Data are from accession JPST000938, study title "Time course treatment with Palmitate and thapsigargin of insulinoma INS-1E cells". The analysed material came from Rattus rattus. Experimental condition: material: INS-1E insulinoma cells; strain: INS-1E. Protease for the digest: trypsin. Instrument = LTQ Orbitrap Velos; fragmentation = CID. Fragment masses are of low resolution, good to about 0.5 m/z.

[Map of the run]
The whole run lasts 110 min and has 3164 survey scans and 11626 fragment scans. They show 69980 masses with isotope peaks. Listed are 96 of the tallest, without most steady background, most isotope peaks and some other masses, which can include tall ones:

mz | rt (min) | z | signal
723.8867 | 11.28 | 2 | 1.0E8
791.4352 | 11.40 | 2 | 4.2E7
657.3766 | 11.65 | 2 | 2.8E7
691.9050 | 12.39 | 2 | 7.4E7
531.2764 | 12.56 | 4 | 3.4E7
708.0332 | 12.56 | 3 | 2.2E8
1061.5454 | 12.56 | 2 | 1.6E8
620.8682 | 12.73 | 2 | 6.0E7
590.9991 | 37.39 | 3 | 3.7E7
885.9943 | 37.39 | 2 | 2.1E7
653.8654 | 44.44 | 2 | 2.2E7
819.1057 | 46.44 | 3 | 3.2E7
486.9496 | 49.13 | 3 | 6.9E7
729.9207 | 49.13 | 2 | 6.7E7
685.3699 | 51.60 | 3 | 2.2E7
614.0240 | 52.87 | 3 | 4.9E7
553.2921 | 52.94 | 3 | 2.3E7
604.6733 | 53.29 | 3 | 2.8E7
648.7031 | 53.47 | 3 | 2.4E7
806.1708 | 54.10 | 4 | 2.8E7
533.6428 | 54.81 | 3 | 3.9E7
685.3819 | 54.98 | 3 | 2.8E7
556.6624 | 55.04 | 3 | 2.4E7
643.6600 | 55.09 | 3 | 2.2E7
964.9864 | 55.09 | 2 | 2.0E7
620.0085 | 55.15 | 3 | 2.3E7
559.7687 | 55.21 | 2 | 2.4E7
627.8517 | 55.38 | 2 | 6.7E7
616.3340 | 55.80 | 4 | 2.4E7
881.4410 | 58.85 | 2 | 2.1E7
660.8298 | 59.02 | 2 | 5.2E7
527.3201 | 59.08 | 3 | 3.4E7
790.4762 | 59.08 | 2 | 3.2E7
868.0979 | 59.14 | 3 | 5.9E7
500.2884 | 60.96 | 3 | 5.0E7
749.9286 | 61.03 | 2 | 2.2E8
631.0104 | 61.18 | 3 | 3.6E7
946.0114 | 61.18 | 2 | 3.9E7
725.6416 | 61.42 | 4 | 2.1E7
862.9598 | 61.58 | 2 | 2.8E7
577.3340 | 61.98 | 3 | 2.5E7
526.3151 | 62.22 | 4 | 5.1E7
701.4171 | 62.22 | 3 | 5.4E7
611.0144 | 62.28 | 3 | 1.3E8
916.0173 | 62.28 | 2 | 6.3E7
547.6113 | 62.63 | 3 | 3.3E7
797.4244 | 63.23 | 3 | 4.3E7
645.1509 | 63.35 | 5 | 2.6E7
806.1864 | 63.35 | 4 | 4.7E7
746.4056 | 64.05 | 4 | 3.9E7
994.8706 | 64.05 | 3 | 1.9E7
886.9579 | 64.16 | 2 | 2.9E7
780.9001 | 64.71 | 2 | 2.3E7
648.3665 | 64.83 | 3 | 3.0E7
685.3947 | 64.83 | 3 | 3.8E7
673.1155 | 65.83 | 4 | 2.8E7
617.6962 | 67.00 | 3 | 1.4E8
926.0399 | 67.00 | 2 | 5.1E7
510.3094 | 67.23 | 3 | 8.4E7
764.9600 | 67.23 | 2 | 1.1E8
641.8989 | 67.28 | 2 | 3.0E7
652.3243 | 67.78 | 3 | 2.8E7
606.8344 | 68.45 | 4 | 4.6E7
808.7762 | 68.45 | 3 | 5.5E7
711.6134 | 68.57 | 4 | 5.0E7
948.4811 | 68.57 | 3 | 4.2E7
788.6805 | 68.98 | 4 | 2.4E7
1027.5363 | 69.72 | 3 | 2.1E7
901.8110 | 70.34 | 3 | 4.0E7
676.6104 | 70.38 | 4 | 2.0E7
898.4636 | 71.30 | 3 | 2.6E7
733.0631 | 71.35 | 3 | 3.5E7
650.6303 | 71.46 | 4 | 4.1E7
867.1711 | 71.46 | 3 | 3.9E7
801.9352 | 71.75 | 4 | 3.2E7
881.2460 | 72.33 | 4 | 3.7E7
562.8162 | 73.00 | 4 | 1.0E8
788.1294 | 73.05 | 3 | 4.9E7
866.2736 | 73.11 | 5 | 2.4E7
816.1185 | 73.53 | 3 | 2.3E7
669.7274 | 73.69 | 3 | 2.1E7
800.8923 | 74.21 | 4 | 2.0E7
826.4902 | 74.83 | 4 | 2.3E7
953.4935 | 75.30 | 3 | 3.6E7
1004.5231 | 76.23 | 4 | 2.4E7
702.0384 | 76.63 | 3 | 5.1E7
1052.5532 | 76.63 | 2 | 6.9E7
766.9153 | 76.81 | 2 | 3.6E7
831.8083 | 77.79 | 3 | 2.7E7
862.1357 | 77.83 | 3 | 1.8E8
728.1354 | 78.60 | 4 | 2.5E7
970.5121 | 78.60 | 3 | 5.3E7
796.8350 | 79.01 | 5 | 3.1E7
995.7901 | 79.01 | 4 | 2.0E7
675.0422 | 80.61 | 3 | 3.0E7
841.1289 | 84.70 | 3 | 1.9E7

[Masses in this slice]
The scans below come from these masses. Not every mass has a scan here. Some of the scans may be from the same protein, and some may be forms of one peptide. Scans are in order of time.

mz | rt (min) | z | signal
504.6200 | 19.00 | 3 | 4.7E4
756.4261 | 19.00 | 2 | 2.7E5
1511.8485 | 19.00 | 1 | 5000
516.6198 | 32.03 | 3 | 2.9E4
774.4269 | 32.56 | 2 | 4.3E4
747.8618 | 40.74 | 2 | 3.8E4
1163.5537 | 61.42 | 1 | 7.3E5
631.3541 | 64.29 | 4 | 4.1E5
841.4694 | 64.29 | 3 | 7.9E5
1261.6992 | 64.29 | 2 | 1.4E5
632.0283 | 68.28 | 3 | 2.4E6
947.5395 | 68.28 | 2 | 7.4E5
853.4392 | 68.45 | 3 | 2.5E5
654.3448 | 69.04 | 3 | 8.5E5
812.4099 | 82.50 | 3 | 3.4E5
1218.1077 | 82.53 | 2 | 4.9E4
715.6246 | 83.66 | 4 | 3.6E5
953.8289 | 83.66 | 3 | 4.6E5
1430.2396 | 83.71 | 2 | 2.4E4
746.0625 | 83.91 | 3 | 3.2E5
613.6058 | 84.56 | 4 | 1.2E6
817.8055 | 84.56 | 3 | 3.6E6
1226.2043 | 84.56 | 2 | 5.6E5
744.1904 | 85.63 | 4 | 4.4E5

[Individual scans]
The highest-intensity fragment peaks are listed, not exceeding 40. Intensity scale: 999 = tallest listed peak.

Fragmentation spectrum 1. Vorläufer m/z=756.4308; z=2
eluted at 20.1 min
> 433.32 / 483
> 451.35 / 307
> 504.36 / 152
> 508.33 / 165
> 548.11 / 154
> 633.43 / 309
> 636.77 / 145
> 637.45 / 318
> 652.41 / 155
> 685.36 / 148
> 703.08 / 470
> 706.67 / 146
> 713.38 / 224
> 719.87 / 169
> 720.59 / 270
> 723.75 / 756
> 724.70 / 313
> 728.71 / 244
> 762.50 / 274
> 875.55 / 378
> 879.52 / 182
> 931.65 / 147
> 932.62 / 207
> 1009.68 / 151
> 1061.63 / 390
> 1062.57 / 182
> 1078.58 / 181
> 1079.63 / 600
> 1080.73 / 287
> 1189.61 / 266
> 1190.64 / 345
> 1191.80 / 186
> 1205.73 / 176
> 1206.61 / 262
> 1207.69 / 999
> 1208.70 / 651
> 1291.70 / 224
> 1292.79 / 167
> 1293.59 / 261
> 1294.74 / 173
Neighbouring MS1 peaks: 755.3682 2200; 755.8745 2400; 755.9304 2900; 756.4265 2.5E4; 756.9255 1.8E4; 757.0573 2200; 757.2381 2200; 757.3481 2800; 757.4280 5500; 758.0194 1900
Plausible peptides:
1) [iTRAQ8plex]-QAEEIGEK[iTRAQ8plex]	99%
Fragment ions: b1 433.32, y1 451.35, b2 504.36, b3 633.43, y3 637.45, b4 762.50, b5 875.55, y5 879.52, b6 932.62, b7 1061.63, b7 isotope 1062.57, y7 1079.63, y7 isotope 1080.73

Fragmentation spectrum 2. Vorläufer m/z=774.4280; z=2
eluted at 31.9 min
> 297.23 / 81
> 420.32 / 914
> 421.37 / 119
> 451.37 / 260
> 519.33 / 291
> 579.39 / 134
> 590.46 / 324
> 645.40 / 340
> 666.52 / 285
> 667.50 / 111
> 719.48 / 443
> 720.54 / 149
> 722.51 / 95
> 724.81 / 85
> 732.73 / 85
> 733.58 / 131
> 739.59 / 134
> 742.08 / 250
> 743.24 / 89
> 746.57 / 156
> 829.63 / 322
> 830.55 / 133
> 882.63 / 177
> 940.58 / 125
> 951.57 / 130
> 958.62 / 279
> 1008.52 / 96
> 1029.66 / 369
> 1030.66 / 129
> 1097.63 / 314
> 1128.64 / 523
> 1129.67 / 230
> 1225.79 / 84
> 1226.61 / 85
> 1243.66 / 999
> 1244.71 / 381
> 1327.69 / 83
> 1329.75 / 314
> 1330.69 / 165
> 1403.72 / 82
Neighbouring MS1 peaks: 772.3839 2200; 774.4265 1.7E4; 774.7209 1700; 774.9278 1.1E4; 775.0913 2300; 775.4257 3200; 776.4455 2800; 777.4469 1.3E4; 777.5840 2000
Plausible peptides:
1) [iTRAQ8plex]-DVAEYSGAK[iTRAQ8plex]	99%
Fragment ions: b1 420.32, b1 isotope 421.37, y1 451.37, b2 519.33, y3 579.39, b3 590.46, y4 666.52, y4 isotope 667.50, b4 719.48, b4 isotope 720.54, y5 829.63, y5 isotope 830.55, b5 882.63, y6-H2O 940.58, b6-H2O 951.57, y6 958.62, b7-H2O 1008.52, y7 1029.66, y7 isotope 1030.66, b8 1097.63, y8 1128.64, y8 isotope 1129.67

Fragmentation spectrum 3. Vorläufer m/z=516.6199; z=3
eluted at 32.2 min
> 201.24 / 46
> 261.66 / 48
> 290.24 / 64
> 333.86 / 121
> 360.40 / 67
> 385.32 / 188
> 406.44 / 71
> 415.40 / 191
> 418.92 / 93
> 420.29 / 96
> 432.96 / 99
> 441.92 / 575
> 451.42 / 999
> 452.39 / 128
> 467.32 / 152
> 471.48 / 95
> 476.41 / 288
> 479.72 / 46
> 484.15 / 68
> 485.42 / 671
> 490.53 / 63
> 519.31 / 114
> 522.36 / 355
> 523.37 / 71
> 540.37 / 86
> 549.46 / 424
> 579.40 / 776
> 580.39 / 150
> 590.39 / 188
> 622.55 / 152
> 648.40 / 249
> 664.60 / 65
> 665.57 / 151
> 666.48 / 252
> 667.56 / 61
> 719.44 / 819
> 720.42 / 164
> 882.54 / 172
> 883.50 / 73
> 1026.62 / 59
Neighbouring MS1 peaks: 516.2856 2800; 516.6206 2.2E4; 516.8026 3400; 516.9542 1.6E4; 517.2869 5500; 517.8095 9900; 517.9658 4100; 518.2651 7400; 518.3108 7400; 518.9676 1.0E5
The same neutral mass as scan 2, in a different charge state and at about the same time. Shared peaks include that scan's b1, b2, b3, b4, b5, y1, y3 and y4.
Plausible peptides:
1) [iTRAQ8plex]-DVAEYSGAK[iTRAQ8plex]	99%
Fragment ions: y2 2+ 261.66, y3 2+ 290.24, y4 2+ 333.86, b4 2+ 360.40, y5-H2O 2+ 406.44, y5 2+ 415.40, b1 420.29, b5-H2O 2+ 432.96, b5 2+ 441.92, y1 451.42, y1 isotope 452.39, b6-H2O 2+ 476.41, y6 2+ 479.72, b6 2+ 485.42, b2 519.31, y2 522.36, y2 isotope 523.37, b8-H2O 2+ 540.37, b8 2+ 549.46, y3 579.40, y3 isotope 580.39, b3 590.39, y4-H2O 648.40, y4 666.48, y4 isotope 667.56, b4 719.44, b4 isotope 720.42, b5 882.54, b5 isotope 883.50, b7 1026.62

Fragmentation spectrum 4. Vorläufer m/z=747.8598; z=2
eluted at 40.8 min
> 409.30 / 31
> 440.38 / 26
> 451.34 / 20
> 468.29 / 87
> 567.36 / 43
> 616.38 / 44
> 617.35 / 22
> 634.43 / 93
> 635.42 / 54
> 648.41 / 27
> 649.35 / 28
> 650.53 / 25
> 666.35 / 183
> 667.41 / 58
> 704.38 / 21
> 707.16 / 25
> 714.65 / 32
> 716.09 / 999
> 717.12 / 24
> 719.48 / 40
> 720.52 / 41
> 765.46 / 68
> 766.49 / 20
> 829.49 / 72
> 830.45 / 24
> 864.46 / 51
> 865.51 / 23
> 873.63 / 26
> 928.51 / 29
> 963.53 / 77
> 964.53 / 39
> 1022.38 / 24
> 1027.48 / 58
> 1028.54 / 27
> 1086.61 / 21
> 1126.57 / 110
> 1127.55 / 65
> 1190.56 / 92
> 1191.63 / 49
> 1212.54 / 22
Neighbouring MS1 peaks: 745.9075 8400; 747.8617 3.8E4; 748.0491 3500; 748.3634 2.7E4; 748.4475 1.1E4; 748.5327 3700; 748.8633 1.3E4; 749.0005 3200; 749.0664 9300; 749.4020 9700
Plausible peptides:
1) [iTRAQ8plex]-YVM[Oxidation]DQEFSR	99%
Fragment ions: y3 409.30, a1 440.38, b1 468.29, b2 567.36, y5-H2O 648.41, y5-NH3 649.35, y5 666.35, y5 isotope 667.41, b4 829.49, b4 isotope 830.45, y7 928.51, y8 1027.48, y8 isotope 1028.54, b6 1086.61

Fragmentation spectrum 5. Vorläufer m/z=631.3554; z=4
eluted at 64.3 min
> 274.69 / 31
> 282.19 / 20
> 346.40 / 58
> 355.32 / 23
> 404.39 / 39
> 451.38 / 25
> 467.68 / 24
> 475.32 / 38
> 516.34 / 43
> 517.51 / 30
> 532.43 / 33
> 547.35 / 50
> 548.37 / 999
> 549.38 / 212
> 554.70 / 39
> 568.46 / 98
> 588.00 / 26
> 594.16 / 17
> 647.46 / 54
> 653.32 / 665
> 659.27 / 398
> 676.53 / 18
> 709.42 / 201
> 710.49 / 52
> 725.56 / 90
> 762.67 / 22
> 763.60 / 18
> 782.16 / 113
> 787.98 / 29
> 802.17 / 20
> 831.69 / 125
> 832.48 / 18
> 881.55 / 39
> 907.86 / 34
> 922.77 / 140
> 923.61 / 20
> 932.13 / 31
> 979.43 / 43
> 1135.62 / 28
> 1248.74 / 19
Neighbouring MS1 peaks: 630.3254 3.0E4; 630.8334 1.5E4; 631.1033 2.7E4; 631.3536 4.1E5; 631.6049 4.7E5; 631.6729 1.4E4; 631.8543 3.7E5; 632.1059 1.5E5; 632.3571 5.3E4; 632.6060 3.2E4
Plausible peptides:
1) [iTRAQ8plex]-VASM[Oxidation]PQEEQELVVTIPK[iTRAQ8plex]	90%
Fragment ions: y2 2+ 274.69, b1 404.39, y1 451.38, b2 475.32, y2 548.37, y2 isotope 549.38, b8-H2O 2+ 588.00, b4 709.42, b4 isotope 710.49, b10 2+ 725.56, y4 762.67, b11 2+ 782.16, b12 2+ 831.69, y13 2+ 907.86, b14-H2O 2+ 922.77

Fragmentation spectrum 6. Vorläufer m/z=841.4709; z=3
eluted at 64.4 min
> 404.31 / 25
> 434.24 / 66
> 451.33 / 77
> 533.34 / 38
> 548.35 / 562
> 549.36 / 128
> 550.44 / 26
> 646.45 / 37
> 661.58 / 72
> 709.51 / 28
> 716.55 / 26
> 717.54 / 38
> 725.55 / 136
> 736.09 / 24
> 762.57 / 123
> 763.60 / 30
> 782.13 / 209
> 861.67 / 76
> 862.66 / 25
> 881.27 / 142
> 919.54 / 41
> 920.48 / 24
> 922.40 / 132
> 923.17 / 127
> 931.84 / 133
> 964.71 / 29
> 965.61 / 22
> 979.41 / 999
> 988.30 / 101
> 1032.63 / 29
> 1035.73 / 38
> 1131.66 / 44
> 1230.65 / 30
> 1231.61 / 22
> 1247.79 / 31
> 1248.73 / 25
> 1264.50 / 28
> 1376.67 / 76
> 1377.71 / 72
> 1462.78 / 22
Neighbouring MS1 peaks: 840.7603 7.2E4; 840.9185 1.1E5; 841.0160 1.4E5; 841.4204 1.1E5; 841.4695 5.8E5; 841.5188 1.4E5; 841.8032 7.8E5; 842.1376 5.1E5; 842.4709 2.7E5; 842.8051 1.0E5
The same neutral mass as scan 5, at another charge and at about the same time. Recurring here: that scan's b1, b4, b10 2+, b11 2+, y1, y2 and y4.
Plausible peptides:
1) [iTRAQ8plex]-VASM[Oxidation]PQEEQELVVTIPK[iTRAQ8plex]	90%
Fragment ions: b1 404.31, y1 451.33, y2 548.35, y2 isotope 549.36, y3 661.58, b4 709.51, b10-H2O 2+ 716.55, b10 2+ 725.55, y4 762.57, y4 isotope 763.60, b11 2+ 782.13, y5 861.67, y5 isotope 862.66, b13 2+ 881.27, b14-H2O 2+ 922.40, b14 2+ 931.84, b15-H2O 2+ 979.41, b15 2+ 988.30

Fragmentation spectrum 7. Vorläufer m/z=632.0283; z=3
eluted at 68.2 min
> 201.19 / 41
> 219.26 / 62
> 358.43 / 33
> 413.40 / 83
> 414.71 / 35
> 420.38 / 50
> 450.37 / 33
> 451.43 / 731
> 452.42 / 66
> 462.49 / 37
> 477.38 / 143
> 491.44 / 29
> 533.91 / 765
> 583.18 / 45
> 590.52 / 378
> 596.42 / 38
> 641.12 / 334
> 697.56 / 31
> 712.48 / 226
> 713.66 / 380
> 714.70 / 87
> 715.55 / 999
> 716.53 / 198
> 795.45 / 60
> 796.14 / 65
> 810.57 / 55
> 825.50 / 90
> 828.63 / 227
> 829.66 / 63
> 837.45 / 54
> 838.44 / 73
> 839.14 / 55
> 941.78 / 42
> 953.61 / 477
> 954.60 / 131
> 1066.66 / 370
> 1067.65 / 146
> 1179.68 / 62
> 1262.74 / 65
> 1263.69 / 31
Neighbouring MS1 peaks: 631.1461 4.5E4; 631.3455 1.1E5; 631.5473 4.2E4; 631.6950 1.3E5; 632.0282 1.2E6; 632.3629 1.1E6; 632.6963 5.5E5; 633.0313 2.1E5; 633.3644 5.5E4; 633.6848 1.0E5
Plausible peptides:
1) [iTRAQ8plex]-DYELQLITYK[iTRAQ8plex]	99%
Fragment ions: y3 2+ 358.43, b4 2+ 413.40, b1 420.38, y1 451.43, y1 isotope 452.42, y5-H2O 2+ 462.49, b5 2+ 477.38, b6 2+ 533.91, b7 2+ 590.52, y2-H2O 596.42, b8 2+ 641.12, y3-H2O 697.56, b3 712.48, b9-H2O 2+ 713.66, y3 715.55, y3 isotope 716.53, y4-H2O 810.57, b4 825.50, y4 828.63, y4 isotope 829.66, y5 941.78, b5 953.61, b5 isotope 954.60, b6 1066.66, b6 isotope 1067.65, b7 1179.68, b8-H2O 1262.74, b8-H2O isotope 1263.69

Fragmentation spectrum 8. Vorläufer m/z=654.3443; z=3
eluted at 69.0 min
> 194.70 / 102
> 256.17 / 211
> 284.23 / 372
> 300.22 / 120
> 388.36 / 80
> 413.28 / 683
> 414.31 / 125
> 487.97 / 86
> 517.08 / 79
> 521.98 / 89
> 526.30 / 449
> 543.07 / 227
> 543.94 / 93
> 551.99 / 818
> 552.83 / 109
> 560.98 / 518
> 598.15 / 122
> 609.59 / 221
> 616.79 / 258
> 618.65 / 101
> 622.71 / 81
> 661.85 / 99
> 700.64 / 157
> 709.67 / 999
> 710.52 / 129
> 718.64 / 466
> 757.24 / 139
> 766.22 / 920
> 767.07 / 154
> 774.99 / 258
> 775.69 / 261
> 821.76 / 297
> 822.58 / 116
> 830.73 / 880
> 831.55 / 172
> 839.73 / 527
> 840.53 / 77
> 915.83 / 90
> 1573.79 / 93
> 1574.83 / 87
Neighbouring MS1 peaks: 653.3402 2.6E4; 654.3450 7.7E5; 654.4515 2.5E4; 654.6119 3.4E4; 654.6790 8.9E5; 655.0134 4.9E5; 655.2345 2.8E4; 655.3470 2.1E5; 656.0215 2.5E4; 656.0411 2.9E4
Plausible peptides:
1) [Acetyl]-AGLELLSDQGYRIDGRR	99%
Fragment ions: y3 2+ 194.70, a3 256.17, b3 284.23, y3 388.36, b4 413.28, b4 isotope 414.31, y8-H2O 2+ 487.97, y13 3+ 517.08, b5 526.30, y9-H2O 2+ 551.99, y9 2+ 560.98, y10-H2O 2+ 609.59, y16 3+ 616.79, y10 2+ 618.65, y11 2+ 661.85, y12-H2O 2+ 709.67, y12 2+ 718.64, y13-H2O 2+ 766.22, y13 2+ 774.99, y14-H2O 2+ 830.73, y14 2+ 839.73, y16-H2O 2+ 915.83, b14 1573.79, b14 isotope 1574.83

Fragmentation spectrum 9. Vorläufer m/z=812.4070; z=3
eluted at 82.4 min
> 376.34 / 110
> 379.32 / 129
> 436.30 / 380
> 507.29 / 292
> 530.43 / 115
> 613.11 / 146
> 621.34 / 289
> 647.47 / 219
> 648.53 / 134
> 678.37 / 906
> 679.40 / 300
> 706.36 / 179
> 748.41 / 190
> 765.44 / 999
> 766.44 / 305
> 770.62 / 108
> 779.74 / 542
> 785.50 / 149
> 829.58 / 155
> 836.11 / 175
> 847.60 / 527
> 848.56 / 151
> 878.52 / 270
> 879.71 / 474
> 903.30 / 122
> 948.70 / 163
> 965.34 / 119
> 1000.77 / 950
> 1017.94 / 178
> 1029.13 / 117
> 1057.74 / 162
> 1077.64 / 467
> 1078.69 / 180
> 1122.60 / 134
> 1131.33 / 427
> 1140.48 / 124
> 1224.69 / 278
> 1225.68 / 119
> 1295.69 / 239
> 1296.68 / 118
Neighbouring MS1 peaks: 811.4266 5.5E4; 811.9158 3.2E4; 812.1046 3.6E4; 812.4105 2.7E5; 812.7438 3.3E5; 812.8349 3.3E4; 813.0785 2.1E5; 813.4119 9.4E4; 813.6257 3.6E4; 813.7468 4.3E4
Plausible peptides:
1) [iTRAQ8plex]-AGTLSITEFADM[Oxidation]LSGNAGGFR	99%
Fragment ions: b1 376.34, y3 379.32, y4 436.30, y5 507.29, b9 2+ 613.11, y6 621.34, b4 647.47, y7 678.37, y7 isotope 679.40, y8-NH3 748.41, y8 765.44, y8 isotope 766.44, b12-H2O 2+ 770.62, b12 2+ 779.74, b6-H2O 829.58, b13 2+ 836.11, b6 847.60, b6 isotope 848.56, y9 878.52, b14 2+ 879.71, b7 948.70, b16 2+ 965.34, b17 2+ 1000.77, b18 2+ 1029.13, b19 2+ 1057.74, b8 1077.64, b8 isotope 1078.69, b20 2+ 1131.33, y11 1140.48, b9 1224.69, b9 isotope 1225.68, b10 1295.69, b10 isotope 1296.68

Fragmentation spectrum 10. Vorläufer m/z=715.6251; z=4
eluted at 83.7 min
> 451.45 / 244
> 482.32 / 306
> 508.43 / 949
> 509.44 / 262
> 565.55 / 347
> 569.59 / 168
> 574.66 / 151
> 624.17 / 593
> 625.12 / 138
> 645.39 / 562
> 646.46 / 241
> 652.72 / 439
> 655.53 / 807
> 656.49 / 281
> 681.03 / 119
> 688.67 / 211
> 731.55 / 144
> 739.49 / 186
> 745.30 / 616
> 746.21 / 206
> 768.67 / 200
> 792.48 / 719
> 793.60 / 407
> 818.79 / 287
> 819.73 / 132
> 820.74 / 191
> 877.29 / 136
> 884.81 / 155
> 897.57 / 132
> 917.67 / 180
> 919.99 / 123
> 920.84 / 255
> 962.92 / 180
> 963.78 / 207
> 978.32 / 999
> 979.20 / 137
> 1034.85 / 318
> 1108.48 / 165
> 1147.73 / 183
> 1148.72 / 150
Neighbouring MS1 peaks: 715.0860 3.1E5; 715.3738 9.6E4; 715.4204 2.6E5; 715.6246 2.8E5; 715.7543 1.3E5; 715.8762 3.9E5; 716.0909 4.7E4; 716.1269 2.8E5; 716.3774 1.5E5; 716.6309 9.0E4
Plausible peptides:
1) [iTRAQ8plex]-ALDK[iTRAQ8plex]TPEFELSDIFYFC[Carbamidomethyl]R	90%
Fragment ions: y3 482.32, b5 2+ 569.59, y4 645.39, y4 isotope 646.46, y5 792.48, y5 isotope 793.60, b9 2+ 820.74, b10 2+ 877.29, b11 2+ 920.84, b12 2+ 978.32, b13 2+ 1034.85, b14 2+ 1108.48

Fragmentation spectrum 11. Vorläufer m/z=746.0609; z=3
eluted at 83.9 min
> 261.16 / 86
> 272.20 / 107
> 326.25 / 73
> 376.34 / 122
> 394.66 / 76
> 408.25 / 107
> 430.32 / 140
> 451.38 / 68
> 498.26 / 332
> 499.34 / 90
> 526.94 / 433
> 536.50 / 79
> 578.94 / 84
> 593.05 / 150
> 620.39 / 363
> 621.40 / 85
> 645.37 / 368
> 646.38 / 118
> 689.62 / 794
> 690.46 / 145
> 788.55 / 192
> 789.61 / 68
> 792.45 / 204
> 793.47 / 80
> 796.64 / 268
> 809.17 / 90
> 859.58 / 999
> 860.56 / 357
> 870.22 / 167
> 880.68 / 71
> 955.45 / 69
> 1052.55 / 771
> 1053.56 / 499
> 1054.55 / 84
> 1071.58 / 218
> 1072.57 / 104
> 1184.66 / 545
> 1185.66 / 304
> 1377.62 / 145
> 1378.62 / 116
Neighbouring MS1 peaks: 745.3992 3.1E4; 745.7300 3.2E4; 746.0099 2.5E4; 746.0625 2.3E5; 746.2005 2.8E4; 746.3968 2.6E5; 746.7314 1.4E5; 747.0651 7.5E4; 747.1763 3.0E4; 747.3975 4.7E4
Plausible peptides:
1) [iTRAQ8plex]-APFPAAPDIPYFFPEPR	99%
Fragment ions: y2 272.20, b1 376.34, b5 2+ 394.66, b6 2+ 430.32, y4 498.26, y4 isotope 499.34, y8 2+ 526.94, b8 2+ 536.50, b9 2+ 593.05, b3 620.39, b3 isotope 621.40, y5 645.37, y5 isotope 646.38, y11 2+ 689.62, b5 788.55, b5 isotope 789.61, y6 792.45, y6 isotope 793.47, b12 2+ 796.64, y14 2+ 809.17, b6 859.58, b6 isotope 860.56, b13 2+ 870.22, y7 955.45, y8 1052.55, y8 isotope 1053.56, b8 1071.58, b8 isotope 1072.57, b9 1184.66, b9 isotope 1185.66, y11 1377.62, y11 isotope 1378.62

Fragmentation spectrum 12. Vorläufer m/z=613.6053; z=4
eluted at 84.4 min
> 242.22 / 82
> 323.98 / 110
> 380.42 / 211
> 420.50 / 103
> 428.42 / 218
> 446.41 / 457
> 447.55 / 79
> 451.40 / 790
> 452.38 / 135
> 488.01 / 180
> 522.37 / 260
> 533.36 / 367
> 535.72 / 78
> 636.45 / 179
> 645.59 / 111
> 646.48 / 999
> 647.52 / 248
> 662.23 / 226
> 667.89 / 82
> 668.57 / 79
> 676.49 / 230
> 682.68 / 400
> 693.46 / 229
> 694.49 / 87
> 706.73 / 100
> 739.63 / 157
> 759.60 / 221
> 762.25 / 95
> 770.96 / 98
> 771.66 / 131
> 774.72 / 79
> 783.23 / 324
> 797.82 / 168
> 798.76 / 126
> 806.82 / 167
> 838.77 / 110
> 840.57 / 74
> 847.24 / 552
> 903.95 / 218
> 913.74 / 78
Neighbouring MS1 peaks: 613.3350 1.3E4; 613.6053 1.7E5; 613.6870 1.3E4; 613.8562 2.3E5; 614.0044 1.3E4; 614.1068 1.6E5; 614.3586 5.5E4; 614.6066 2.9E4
Plausible peptides:
1) [iTRAQ8plex]-DIILQSNPLLEAFGNAK[iTRAQ8plex]	99%
Fragment ions: b4 2+ 380.42, y1 451.40, y1 isotope 452.38, b6 2+ 488.01, y2 522.37, b2 533.36, y3 636.45, b3 646.48, b3 isotope 647.52, y4-NH3 676.49, y10 2+ 682.68, y4 693.46, y4 isotope 694.49, b10 2+ 706.73, y11 2+ 739.63, b4 759.60, b11 2+ 770.96, y12 2+ 783.23, b12 2+ 806.82, y5 840.57, y13 2+ 847.24, y14 2+ 903.95

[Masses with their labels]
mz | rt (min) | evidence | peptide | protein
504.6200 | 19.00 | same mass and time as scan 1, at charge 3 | [iTRAQ8plex]-QAEEIGEK[iTRAQ8plex] | Plec
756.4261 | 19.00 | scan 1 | [iTRAQ8plex]-QAEEIGEK[iTRAQ8plex] | Plec
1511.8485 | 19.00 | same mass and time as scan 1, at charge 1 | [iTRAQ8plex]-QAEEIGEK[iTRAQ8plex] | Plec
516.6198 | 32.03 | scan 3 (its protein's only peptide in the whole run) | [iTRAQ8plex]-DVAEYSGAK[iTRAQ8plex] | Slc26a6 (rests on one peptide)
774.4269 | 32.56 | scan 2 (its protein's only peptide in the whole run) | [iTRAQ8plex]-DVAEYSGAK[iTRAQ8plex] | Slc26a6 (rests on one peptide)
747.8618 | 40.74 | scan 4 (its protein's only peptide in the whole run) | [iTRAQ8plex]-YVM[Oxidation]DQEFSR | Dlg5 (rests on one peptide)
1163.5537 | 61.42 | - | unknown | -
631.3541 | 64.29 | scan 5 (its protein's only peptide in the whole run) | [iTRAQ8plex]-VASM[Oxidation]PQEEQELVVTIPK[iTRAQ8plex] | Brd2 (rests on one peptide)
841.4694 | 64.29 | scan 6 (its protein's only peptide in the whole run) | [iTRAQ8plex]-VASM[Oxidation]PQEEQELVVTIPK[iTRAQ8plex] | Brd2 (rests on one peptide)
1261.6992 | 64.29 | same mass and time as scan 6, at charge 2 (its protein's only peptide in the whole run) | [iTRAQ8plex]-VASM[Oxidation]PQEEQELVVTIPK[iTRAQ8plex] | Brd2 (rests on one peptide)
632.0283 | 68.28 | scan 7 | [iTRAQ8plex]-DYELQLITYK[iTRAQ8plex] | Plec
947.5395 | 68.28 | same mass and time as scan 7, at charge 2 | [iTRAQ8plex]-DYELQLITYK[iTRAQ8plex] | Plec
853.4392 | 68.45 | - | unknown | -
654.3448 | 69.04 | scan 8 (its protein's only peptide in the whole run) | [Acetyl]-AGLELLSDQGYRIDGRR | Exosc4 (rests on one peptide)
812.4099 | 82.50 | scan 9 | [iTRAQ8plex]-AGTLSITEFADM[Oxidation]LSGNAGGFR | Plec
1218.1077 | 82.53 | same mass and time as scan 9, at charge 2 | [iTRAQ8plex]-AGTLSITEFADM[Oxidation]LSGNAGGFR | Plec
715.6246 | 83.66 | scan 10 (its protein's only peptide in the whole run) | [iTRAQ8plex]-ALDK[iTRAQ8plex]TPEFELSDIFYFC[Carbamidomethyl]R | Gpat4 (rests on one peptide)
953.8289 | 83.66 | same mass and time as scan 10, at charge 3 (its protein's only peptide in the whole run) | [iTRAQ8plex]-ALDK[iTRAQ8plex]TPEFELSDIFYFC[Carbamidomethyl]R | Gpat4 (rests on one peptide)
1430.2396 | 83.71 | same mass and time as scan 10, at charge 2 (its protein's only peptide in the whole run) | [iTRAQ8plex]-ALDK[iTRAQ8plex]TPEFELSDIFYFC[Carbamidomethyl]R | Gpat4 (rests on one peptide)
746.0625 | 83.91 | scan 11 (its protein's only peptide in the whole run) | [iTRAQ8plex]-APFPAAPDIPYFFPEPR | Adgrg1 (rests on one peptide)
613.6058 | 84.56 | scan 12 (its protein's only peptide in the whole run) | [iTRAQ8plex]-DIILQSNPLLEAFGNAK[iTRAQ8plex] | Myo1e (rests on one peptide)
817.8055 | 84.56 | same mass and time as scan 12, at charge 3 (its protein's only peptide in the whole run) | [iTRAQ8plex]-DIILQSNPLLEAFGNAK[iTRAQ8plex] | Myo1e (rests on one peptide)
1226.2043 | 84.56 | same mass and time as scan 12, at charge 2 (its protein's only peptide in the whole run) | [iTRAQ8plex]-DIILQSNPLLEAFGNAK[iTRAQ8plex] | Myo1e (rests on one peptide)
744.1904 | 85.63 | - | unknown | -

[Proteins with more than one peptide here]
- Scans 1, 7 and 9: 3 peptides of Plectin (Plec, P30427, Rattus norvegicus). These scans cover residues 1421-1430, 2549-2556 and 4364-4384 of its 4687 residues.